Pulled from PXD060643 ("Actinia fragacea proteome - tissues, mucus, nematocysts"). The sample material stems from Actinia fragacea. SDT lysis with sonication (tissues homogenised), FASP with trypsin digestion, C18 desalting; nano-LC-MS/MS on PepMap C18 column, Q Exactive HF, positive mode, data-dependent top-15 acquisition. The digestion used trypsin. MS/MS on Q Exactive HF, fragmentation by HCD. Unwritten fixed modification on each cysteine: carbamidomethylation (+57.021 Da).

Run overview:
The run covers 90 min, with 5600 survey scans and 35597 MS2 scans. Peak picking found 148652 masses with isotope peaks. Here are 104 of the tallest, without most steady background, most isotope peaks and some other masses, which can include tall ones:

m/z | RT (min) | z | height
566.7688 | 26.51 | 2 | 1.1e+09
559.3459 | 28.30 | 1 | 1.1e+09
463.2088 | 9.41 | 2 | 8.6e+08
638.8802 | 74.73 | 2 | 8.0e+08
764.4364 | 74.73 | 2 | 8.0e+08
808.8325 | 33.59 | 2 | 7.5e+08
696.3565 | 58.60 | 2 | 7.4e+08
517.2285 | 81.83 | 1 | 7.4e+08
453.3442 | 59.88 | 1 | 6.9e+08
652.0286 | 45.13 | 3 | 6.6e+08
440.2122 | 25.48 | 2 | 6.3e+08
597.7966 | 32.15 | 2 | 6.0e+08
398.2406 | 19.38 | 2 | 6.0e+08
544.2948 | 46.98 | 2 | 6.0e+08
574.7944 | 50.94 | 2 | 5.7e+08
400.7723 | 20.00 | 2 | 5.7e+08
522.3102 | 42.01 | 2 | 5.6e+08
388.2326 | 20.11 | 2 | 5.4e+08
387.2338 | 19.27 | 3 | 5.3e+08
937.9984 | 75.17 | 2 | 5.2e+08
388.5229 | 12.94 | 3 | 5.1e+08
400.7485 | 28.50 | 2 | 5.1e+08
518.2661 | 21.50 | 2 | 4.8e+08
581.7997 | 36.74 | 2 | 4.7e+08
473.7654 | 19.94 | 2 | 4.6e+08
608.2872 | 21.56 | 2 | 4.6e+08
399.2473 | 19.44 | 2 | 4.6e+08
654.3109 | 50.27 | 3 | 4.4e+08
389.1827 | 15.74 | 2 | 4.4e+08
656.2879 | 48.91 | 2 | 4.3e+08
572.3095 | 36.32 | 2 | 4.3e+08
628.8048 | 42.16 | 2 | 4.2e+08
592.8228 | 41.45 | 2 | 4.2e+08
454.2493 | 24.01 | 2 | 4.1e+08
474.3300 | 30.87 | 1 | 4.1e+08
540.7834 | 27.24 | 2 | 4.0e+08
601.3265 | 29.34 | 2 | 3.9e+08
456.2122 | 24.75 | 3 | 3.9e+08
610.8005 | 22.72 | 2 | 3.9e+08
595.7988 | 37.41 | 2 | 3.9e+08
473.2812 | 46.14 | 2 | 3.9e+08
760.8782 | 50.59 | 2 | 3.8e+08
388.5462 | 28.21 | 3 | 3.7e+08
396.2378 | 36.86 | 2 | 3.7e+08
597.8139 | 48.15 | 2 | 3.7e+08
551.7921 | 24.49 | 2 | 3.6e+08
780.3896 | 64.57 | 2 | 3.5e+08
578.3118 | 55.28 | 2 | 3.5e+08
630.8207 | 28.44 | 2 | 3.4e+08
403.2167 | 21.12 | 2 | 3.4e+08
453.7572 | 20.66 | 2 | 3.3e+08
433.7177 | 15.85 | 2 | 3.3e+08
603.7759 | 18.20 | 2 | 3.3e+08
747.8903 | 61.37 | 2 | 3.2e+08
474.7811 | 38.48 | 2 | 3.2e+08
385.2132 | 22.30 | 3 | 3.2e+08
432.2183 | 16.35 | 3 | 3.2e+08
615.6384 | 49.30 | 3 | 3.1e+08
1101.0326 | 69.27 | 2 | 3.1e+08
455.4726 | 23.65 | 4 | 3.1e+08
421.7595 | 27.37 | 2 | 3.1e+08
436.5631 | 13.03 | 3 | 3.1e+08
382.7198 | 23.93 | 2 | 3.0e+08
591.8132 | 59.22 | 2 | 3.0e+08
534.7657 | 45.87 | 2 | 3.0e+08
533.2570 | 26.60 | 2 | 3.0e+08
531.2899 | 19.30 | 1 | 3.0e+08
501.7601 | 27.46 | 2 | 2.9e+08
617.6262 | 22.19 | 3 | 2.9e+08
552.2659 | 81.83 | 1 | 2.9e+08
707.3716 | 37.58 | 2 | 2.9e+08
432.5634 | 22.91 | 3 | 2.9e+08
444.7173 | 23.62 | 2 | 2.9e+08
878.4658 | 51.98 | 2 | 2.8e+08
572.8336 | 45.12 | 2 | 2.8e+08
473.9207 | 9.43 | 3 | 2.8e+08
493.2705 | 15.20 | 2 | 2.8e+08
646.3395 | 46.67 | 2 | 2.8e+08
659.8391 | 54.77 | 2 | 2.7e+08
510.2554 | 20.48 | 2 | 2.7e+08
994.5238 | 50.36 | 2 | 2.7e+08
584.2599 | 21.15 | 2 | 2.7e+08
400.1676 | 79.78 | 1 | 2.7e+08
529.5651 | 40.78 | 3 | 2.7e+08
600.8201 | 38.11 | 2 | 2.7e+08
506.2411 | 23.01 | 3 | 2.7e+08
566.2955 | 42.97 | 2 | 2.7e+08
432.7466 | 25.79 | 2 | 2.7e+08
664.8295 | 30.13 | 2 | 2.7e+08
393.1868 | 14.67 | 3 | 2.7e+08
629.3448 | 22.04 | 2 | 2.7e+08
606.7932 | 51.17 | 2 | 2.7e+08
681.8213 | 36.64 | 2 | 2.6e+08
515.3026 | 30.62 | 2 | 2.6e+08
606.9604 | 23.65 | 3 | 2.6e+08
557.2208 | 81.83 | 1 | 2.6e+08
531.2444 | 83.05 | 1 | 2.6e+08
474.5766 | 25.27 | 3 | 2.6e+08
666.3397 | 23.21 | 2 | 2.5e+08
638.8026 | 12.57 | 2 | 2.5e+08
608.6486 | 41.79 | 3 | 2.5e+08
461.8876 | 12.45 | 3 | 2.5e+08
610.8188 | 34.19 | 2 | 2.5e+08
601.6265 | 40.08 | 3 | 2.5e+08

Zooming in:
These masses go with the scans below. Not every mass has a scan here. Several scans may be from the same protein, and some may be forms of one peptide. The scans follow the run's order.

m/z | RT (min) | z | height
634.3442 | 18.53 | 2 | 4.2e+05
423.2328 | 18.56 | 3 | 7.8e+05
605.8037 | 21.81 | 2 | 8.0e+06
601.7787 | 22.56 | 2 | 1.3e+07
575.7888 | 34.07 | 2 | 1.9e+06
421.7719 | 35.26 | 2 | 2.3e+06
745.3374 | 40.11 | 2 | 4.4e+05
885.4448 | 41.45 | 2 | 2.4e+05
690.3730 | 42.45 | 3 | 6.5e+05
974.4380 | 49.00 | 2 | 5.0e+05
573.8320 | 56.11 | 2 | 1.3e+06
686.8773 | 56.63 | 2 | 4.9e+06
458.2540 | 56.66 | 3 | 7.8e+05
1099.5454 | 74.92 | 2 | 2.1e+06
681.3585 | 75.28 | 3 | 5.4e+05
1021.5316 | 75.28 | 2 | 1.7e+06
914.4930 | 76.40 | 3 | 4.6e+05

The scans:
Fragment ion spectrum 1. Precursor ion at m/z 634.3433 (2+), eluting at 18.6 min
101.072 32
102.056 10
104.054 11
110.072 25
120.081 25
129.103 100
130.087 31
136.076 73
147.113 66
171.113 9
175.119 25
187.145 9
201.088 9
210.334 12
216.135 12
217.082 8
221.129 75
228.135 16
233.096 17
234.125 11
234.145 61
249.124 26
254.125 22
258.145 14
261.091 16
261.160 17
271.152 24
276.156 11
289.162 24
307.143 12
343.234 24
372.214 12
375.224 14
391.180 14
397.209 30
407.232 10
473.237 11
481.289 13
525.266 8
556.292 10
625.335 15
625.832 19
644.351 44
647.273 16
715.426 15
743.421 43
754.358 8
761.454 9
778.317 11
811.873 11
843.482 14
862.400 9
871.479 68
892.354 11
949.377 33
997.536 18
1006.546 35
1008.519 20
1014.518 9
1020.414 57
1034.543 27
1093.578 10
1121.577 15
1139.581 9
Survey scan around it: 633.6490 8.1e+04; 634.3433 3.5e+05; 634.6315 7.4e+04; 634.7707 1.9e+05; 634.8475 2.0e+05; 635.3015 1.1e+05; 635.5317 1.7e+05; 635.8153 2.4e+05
Peptide: NRPIYVQYSK
Estimated confidence: near certain
From: Polypyrimidine tract-binding protein 2-like (LOC116299721, A0A6P8IEJ1, Actinia tenebrosa)
Peak annotations:
ion	m/z
y1	147.113
y2	234.145
y3	397.209
y4	525.266
y8	997.536
b2	271.152
b4	481.289
b5	644.351
b6	743.421
b6^2	372.214
b7	871.479
b8	1034.543
b9	1121.577
y1-H2O	129.103
y1-NH3	130.087
y2-H2O	216.135
b2-NH3	254.125
a6	715.426
a7	843.482
a8	1006.546
a9	1093.578
precursor-H2O^2	625.335
precursor-NH3^2	625.832
int. VQ	228.135
Imm-Q	101.072
Imm-Y	136.076
Apparently also in the isolation window: TFAGNMNEDNR, 2+, precursor 634.77. Ions: y1 175.119, b2 249.124, y2 289.162, y5 647.273, y6 778.317, y7 892.354, y8 949.377, y9 1020.414

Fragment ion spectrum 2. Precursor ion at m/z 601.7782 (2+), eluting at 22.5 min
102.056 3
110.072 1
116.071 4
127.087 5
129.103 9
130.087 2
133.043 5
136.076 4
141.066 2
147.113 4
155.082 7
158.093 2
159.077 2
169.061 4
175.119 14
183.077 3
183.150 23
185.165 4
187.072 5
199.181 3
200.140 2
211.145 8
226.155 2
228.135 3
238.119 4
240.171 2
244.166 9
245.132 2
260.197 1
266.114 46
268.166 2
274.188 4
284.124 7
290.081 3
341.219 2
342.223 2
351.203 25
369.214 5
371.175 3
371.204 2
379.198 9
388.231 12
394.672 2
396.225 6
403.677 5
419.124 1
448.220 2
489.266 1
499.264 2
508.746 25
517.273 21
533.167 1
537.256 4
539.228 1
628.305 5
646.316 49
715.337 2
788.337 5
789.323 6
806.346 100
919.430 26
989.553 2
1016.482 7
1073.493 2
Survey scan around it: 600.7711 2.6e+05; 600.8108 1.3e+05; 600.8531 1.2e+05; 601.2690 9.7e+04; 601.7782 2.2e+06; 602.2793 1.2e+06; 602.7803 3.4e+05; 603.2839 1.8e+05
Peptide: EGPLCEENVR
Estimated confidence: near certain
From: Translation elongation factor 2-like (LOC116294198, A0A6P8HY58, Actinia tenebrosa)
Peak annotations:
ion	m/z
y1	175.119
y2	274.188
y3	388.231
y4	517.273
y5	646.316
y6	806.346
y6^2	403.677
y7	919.430
y8	1016.482
y8^2	508.746
y9^2	537.256
b2	187.072
b3	284.124
y1-NH3	158.093
y3-NH3	371.204
y4-H2O	499.264
y5-H2O	628.305
y6-H2O	788.337
y6-NH3	789.323
y6-H2O^2	394.672
b2-H2O	169.061
b3-H2O	266.114
b4-H2O	379.198
b5-H2O	539.228
a1	102.056
a2	159.077
int. GP-CO	127.087
int. GP	155.082
int. PL-CO	183.150
int. PL	211.145
int. GPL	268.166
int. CE	290.081
int. PLC	371.175
int. CEE	419.124
int. CEEN	533.167
Imm-C(cam)	133.043

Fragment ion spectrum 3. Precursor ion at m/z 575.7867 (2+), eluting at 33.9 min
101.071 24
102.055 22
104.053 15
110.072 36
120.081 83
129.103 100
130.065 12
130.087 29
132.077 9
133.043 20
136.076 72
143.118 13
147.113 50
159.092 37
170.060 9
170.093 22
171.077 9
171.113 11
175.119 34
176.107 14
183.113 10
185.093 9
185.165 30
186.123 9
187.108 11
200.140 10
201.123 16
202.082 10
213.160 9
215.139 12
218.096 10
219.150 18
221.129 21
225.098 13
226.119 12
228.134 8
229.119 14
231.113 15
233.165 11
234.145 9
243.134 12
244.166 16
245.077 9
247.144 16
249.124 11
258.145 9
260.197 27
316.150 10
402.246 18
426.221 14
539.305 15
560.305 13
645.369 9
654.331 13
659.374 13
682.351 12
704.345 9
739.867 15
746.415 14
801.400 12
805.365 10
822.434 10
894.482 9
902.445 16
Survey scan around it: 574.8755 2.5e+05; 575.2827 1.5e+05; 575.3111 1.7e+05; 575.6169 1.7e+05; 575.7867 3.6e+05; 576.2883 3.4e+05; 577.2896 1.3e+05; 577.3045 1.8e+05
Peptide: FTTFDLGGHR
Estimated confidence: near certain
From: small monomeric GTPase (LOC116296780, A0A6P8HWE6, Actinia tenebrosa)
Peak annotations:
ion	m/z
y1	175.119
y4	426.221
y5	539.305
y6	654.331
y7	801.400
y8	902.445
b2	249.124
b2-H2O	231.113
a2	221.129
int. LGG	228.134
Imm-H	110.072
Imm-F	120.081

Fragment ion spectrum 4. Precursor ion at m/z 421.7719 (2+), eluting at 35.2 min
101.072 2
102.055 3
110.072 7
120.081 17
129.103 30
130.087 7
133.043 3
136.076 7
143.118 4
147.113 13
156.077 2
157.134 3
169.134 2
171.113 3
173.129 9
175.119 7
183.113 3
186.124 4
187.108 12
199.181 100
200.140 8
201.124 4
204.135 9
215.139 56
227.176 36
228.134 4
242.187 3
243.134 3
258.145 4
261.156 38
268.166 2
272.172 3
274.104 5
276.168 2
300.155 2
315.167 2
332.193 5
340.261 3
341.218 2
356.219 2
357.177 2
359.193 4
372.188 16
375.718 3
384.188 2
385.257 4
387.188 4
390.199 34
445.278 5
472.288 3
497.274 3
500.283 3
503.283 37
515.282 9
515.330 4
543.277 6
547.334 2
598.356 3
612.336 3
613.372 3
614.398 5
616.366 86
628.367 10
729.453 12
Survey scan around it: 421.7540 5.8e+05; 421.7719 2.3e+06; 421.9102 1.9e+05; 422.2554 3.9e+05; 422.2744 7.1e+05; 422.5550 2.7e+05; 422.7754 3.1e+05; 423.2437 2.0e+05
Peptide: LIILEGGK
Estimated confidence: near certain
From: Gelsolin, cytoplasmic-like (LOC116290617, A0A6P8HEW3, Actinia tenebrosa)
Peak annotations:
ion	m/z
y1	147.113
y2	204.135
y3	261.156
y4	390.199
y5	503.283
y6	616.366
y7	729.453
b2	227.176
b3	340.261
y1-H2O	129.103
y1-NH3	130.087
y2-H2O	186.124
y2-NH3	187.108
y4-H2O	372.188
y6-H2O	598.356
a2	199.181
int. LE-CO	215.139
int. LE	243.134
int. LEG	300.155
int. ILE	356.219
int. LEGG	357.177
Imm-E	102.055

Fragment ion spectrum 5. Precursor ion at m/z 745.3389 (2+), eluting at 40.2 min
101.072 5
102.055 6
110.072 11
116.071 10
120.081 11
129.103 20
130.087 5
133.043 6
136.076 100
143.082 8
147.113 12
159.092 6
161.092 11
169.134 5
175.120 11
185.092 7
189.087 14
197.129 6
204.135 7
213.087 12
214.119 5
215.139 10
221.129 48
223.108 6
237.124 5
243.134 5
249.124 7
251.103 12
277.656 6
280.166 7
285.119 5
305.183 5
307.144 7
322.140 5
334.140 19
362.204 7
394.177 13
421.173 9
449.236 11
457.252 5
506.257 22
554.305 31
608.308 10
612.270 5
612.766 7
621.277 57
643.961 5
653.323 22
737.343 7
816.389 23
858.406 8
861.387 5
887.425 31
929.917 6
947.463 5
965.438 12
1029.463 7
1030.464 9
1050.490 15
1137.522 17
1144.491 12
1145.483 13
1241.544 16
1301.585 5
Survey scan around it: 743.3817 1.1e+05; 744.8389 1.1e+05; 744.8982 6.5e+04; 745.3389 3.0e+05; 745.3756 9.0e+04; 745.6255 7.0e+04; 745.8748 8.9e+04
Peptide: unassigned

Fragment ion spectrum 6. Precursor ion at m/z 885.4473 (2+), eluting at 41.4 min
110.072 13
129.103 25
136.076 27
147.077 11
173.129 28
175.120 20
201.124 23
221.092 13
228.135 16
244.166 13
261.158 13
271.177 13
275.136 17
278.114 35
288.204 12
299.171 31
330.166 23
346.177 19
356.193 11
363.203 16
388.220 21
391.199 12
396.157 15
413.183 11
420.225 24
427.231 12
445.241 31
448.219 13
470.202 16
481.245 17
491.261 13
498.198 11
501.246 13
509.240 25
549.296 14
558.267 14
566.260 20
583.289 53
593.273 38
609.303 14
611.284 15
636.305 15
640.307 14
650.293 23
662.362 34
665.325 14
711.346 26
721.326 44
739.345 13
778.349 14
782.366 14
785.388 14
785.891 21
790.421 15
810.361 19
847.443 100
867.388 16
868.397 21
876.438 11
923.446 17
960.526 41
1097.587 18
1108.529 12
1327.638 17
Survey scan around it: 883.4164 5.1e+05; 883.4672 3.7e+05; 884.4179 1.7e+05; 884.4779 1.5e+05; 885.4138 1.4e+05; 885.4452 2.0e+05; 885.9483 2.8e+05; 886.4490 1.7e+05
Peptide: TVELDDHLGGAPVQYR
Estimated confidence: near certain
From: Gelsolin, cytoplasmic-like (LOC116290617, A0A6P8HEW3, Actinia tenebrosa)
Peak annotations:
ion	m/z
y1	175.120
y5	662.362
y7	790.421
y8	847.443
y9	960.526
y10	1097.587
y10^2	549.296
y12	1327.638
y14^2	785.388
b2	201.124
b3	330.166
b7	810.361
b8	923.446
b11	1108.529
a2	173.129
a7	782.366
precursor-H2O^2	876.438
int. LGG	228.135
int. LGGA	299.171
int. VQY	391.199
Imm-H	110.072
Imm-Y	136.076
y14^2+i	785.891

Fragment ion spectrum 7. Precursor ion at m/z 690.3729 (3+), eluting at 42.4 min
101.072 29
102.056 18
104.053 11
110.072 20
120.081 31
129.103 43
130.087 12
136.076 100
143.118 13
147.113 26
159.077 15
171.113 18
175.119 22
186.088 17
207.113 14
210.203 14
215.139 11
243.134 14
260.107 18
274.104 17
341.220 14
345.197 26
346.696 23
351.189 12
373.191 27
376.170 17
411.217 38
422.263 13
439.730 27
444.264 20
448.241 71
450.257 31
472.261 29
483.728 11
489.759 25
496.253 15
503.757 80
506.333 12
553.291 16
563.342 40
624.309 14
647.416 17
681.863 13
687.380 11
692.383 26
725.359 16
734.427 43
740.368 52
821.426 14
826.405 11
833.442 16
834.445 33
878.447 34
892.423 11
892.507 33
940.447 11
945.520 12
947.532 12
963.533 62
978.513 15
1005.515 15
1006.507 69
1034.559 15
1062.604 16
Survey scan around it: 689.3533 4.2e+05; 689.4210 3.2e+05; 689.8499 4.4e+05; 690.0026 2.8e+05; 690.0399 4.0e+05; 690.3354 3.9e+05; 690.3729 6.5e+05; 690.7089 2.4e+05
Peptide: RGHVIEEGQVAGTPMFLVK selected as M+1
Estimated confidence: near certain
From: Translation elongation factor 2-like (LOC116294198, A0A6P8HY58, Actinia tenebrosa)
Peak annotations:
ion	m/z
y1	147.113
y4	506.333
y6	734.427
y9	963.533
y10	1062.604
b3	351.189
b4	450.257
b5	563.342
b6	692.383
b6^2	346.696
b7	821.426
b7^2	411.217
b8	878.447
b8^2	439.730
b9	1006.507
b9^2	503.757
b10^2	553.291
y1-H2O	129.103
y1-NH3	130.087
y9-H2O	945.520
a4	422.263
a9	978.513
precursor^2	1034.559
int. VA-CO	143.118
int. GT	159.077
int. VA	171.113
int. GQ	186.088
int. IE-CO	215.139
int. IE	243.134
int. PMF	376.170
Imm-Q	101.072
Imm-E	102.056
Imm-M	104.053
Imm-H	110.072
Imm-F	120.081

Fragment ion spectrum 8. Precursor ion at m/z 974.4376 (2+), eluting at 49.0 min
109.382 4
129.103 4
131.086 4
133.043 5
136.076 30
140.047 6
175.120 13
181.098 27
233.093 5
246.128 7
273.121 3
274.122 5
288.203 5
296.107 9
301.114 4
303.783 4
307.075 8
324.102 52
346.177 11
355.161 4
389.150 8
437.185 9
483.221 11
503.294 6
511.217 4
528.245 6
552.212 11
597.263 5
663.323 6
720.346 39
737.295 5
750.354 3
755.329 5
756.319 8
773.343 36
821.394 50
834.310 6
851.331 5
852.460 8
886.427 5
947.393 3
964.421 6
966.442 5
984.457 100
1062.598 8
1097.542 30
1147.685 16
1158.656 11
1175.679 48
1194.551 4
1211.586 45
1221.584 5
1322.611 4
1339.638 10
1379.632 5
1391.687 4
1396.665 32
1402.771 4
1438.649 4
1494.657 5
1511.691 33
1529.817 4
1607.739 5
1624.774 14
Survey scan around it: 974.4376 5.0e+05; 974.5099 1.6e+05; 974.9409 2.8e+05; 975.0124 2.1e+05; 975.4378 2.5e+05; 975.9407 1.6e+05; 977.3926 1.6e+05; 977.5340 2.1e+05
Peptide: YCLDGQNIYTGCNTLR
Estimated confidence: near certain
From: Polypyrimidine tract-binding protein 2-like (LOC116299721, A0A6P8IEJ1, Actinia tenebrosa)
Peak annotations:
ion	m/z
y1	175.120
y2	288.203
y4	503.294
y5	663.323
y6	720.346
y7	821.394
y8	984.457
y9	1097.542
y10	1211.586
y11	1339.638
y12	1396.665
y13	1511.691
y14	1624.774
b2	324.102
b3	437.185
b4	552.212
b6	737.295
b7	851.331
b8	964.421
y8-H2O	966.442
y10-NH3	1194.551
y11-NH3	1322.611
y12-NH3	1379.632
y13-NH3	1494.657
y14-NH3	1607.739
b7-NH3	834.310
b8-NH3	947.393
a2	296.107
int. CL-CO	246.128
int. CL	274.122
int. DGQ	301.114
int. CLD	389.150
Imm-C(cam)	133.043
Imm-Y	136.076

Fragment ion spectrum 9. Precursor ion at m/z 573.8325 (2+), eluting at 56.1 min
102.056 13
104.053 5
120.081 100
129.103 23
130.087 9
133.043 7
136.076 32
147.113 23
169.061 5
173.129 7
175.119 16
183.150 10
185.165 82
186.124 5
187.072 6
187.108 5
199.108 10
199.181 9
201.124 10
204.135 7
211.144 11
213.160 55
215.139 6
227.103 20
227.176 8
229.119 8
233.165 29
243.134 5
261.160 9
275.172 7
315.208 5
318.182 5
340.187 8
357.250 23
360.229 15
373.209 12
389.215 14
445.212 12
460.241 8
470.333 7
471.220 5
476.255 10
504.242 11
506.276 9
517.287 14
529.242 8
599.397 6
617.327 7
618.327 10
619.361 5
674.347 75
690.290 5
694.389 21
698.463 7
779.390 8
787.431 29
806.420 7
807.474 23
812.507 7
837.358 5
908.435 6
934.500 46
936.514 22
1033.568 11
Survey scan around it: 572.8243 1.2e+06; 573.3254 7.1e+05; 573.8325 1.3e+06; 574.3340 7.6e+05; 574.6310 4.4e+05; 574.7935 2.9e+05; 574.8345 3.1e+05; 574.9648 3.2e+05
Peptide: LVFLGLDNAGK
Estimated confidence: near certain
From: small monomeric GTPase (LOC116296780, A0A6P8HWE6, Actinia tenebrosa)
Peak annotations:
ion	m/z
y1	147.113
y2	204.135
y3	275.172
y4	389.215
y5	504.242
y6	617.327
y7	674.347
y8	787.431
y9	934.500
y10	1033.568
y10^2	517.287
b2	213.160
b3	360.229
y1-H2O	129.103
y1-NH3	130.087
y2-H2O	186.124
y2-NH3	187.108
a2	185.165
int. LD-CO	201.124
int. LD	229.119
int. FL-CO	233.165
int. FL	261.160
int. FLG	318.182
Imm-F	120.081

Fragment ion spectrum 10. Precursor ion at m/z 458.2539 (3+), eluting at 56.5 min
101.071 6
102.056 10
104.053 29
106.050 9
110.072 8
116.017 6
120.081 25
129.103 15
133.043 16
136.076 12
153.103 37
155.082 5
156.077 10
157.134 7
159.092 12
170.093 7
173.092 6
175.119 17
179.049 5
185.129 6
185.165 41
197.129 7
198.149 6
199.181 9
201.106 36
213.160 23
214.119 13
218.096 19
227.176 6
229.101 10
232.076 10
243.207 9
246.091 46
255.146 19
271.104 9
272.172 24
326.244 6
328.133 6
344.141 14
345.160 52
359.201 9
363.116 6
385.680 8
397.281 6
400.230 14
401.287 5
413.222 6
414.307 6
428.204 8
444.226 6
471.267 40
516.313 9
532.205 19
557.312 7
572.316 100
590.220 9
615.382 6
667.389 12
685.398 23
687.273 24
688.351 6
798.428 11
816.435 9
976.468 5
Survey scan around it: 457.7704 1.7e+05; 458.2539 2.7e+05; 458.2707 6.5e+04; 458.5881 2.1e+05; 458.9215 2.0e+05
Peptide: VLLACMLTAQPR
Estimated confidence: near certain
From: Translation elongation factor 2-like (LOC116294198, A0A6P8HY58, Actinia tenebrosa)
Peak annotations:
ion	m/z
y1	175.119
y2	272.172
y3	400.230
y4	471.267
y5	572.316
y6	685.398
y7	816.435
y8	976.468
b2	213.160
b3	326.244
b4	397.281
b5	557.312
b6	688.351
y2-NH3	255.146
y6-H2O	667.389
y7-H2O	798.428
a2	185.165
int. TA-H2O	155.082
int. LA-CO	157.134
int. TA	173.092
int. LA	185.129
int. LL-CO	199.181
int. LL	227.176
int. AC	232.076
int. LAC	345.160
int. ACM	363.116
Imm-Q	101.071
Imm-M	104.053
Imm-C(cam)	133.043

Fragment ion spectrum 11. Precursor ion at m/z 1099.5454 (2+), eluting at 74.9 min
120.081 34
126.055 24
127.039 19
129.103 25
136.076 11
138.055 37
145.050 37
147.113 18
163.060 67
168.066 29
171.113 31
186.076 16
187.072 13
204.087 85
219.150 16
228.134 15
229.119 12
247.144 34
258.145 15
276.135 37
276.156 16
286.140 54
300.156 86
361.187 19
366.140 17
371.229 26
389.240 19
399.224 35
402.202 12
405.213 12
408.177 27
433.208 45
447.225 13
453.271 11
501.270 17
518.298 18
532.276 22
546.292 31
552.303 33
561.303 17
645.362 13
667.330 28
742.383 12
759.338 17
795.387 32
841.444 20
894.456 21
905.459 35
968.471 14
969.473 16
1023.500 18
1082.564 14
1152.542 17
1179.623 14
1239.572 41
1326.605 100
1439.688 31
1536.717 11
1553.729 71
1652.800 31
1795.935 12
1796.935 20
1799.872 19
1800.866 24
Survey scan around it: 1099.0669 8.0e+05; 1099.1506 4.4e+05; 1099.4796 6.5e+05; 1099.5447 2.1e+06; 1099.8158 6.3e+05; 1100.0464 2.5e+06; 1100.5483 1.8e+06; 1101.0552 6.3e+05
Peptide: IGEVFVNLSSEEVQDYLEK
Estimated confidence: near certain
From: Prefoldin subunit 4 (LOC116289856, A0A6P8HBZ4, Actinia tenebrosa)
Peak annotations:
ion	m/z
y1	147.113
y2	276.156
y3	389.240
y4	552.303
y5	667.330
y6	795.387
y7	894.456
y8	1023.500
y9	1152.542
y10	1239.572
y11	1326.605
y12	1439.688
y13	1553.729
y14	1652.800
y15	1799.872
b2	171.113
b3	300.156
b4	399.224
b5	546.292
b6	645.362
y1-H2O	129.103
y2-H2O	258.145
y3-H2O	371.229
y13-NH3	1536.717
b7-NH3	742.383
a5	518.298
int. GE	187.072
int. VF-CO	219.150
int. NL	228.134
int. EV	229.119
int. VF	247.144
int. GEV	286.140
int. FVN	361.187
int. NLSS	402.202
int. GEVF	433.208
Imm-F	120.081
Imm-Y	136.076
y15+i	1800.866

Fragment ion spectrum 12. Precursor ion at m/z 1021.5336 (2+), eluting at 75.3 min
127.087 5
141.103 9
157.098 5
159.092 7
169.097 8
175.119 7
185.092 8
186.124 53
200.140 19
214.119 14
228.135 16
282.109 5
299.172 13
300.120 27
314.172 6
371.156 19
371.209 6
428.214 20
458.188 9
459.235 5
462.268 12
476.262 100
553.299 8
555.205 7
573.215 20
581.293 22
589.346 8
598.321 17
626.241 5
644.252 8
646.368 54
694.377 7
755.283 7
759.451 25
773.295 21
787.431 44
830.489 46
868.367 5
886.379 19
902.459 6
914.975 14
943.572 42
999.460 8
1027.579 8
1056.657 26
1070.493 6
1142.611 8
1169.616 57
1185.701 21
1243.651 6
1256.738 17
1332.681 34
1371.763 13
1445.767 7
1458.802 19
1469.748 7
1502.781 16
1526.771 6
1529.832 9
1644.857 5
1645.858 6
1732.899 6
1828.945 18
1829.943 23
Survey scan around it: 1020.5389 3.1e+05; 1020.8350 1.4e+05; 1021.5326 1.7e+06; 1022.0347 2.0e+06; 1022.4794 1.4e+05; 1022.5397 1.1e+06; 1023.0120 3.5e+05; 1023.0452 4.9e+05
Peptide: NVPSDASDAEIIALGIPFGR
Estimated confidence: near certain
From: Polypyrimidine tract-binding protein 2-like (LOC116299721, A0A6P8IEJ1, Actinia tenebrosa)
Peak annotations:
ion	m/z
y1	175.119
y4	476.262
y5	589.346
y6	646.368
y7	759.451
y8	830.489
y9	943.572
y10	1056.657
y11	1185.701
y12	1256.738
y13	1371.763
y14	1458.802
y15	1529.832
y16	1644.857
y18	1828.945
y18^2	914.975
b2	214.119
y4-NH3	459.235
b17-H2O	1645.858
a2	186.124
int. PS-CO	157.098
int. PS	185.092
int. PSD-H2O	282.109
int. PSD	300.120
int. AEI	314.172
int. PSDA	371.156
int. PSDAS	458.188
int. PSDASD	573.215
y18+i	1829.943

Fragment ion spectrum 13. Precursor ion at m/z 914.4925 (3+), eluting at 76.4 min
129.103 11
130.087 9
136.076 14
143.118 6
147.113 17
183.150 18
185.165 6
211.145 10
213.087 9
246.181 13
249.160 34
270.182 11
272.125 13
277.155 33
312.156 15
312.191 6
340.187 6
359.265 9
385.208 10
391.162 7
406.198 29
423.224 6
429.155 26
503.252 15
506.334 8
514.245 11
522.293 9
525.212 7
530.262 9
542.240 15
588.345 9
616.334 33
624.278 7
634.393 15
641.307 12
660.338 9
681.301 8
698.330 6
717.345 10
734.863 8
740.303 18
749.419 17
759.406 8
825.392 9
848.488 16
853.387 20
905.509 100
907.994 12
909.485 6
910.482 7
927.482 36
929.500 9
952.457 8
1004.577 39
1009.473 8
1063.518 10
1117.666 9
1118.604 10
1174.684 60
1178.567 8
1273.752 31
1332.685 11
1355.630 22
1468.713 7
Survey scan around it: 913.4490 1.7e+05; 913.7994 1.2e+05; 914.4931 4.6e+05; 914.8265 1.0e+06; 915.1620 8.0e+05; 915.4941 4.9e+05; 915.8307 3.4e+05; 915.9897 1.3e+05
Peptide: YIEPIPDVPCGNIVGLVGVDQFLVK
Estimated confidence: near certain
From: Translation elongation factor 2-like (LOC116294198, A0A6P8HY58, Actinia tenebrosa)
Peak annotations:
ion	m/z
y1	147.113
y2	246.181
y3	359.265
y4	506.334
y5	634.393
y6	749.419
y7	848.488
y8	905.509
y9	1004.577
y10	1117.666
y11	1174.684
y12	1273.752
y17^2	907.994
b2	277.155
b3	406.198
b4	503.252
b5	616.334
b8	927.482
b12	1355.630
b13	1468.713
y1-H2O	129.103
y1-NH3	130.087
a2	249.160
int. PI-CO	183.150
int. PI	211.145
int. PD	213.087
int. IVG	270.182
int. GVD	272.125
int. PDV	312.156
int. IEP	340.187
int. DQF	391.162
int. PIPD	423.224
int. PCGN	429.155
int. PIPDV	522.293
int. PCGNI	542.240
int. PCGNIV	641.307
Imm-Y	136.076

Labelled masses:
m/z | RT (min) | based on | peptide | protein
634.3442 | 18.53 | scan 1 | NRPIYVQYSK | Polypyrimidine tract-binding protein 2-like (A0A6P8IEJ1)
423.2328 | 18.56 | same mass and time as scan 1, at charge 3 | NRPIYVQYSK | Polypyrimidine tract-binding protein 2-like (A0A6P8IEJ1)
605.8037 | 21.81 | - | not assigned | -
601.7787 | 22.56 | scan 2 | EGPLCEENVR | Translation elongation factor 2-like (A0A6P8HY58)
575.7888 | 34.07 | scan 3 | FTTFDLGGHR | small monomeric GTPase (A0A6P8HWE6)
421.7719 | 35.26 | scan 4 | LIILEGGK | Gelsolin, cytoplasmic-like (A0A6P8HEW3)
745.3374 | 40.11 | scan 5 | not assigned | -
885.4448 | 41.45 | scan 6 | TVELDDHLGGAPVQYR | Gelsolin, cytoplasmic-like (A0A6P8HEW3)
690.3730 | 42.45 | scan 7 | RGHVIEEGQVAGTPMFLVK selected as M+1 | Translation elongation factor 2-like (A0A6P8HY58)
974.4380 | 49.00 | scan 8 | YCLDGQNIYTGCNTLR | Polypyrimidine tract-binding protein 2-like (A0A6P8IEJ1)
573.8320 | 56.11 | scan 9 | LVFLGLDNAGK | small monomeric GTPase (A0A6P8HWE6)
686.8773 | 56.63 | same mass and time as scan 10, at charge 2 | VLLACMLTAQPR | Translation elongation factor 2-like (A0A6P8HY58)
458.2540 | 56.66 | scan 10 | VLLACMLTAQPR | Translation elongation factor 2-like (A0A6P8HY58)
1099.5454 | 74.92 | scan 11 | IGEVFVNLSSEEVQDYLEK | Prefoldin subunit 4 (A0A6P8HBZ4)
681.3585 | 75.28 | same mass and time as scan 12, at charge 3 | NVPSDASDAEIIALGIPFGR | Polypyrimidine tract-binding protein 2-like (A0A6P8IEJ1)
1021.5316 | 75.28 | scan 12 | NVPSDASDAEIIALGIPFGR | Polypyrimidine tract-binding protein 2-like (A0A6P8IEJ1)
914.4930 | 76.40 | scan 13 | YIEPIPDVPCGNIVGLVGVDQFLVK | Translation elongation factor 2-like (A0A6P8HY58)

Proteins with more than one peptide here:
- Scans 1, 8 and 12: 3 peptides of Polypyrimidine tract-binding protein 2-like (LOC116299721, A0A6P8IEJ1, Actinia tenebrosa). These scans cover residues 51-70, 109-118 and 234-249 of its 522 residues.
- Scans 2, 7, 10 and 13: 4 peptides of Translation elongation factor 2-like (LOC116294198, A0A6P8HY58, Actinia tenebrosa). These scans cover residues 440-464, 672-681, 711-722 and 750-768 of its 841 residues.
- Scans 3 and 9: 2 peptides of small monomeric GTPase (LOC116296780, A0A6P8HWE6, Actinia tenebrosa). These scans cover residues 23-33 and 66-75 of its 192 residues.
- Scans 4 and 6: 2 peptides of Gelsolin, cytoplasmic-like (LOC116290617, A0A6P8HEW3, Actinia tenebrosa). These scans cover residues 79-94 and 490-497 of its 828 residues.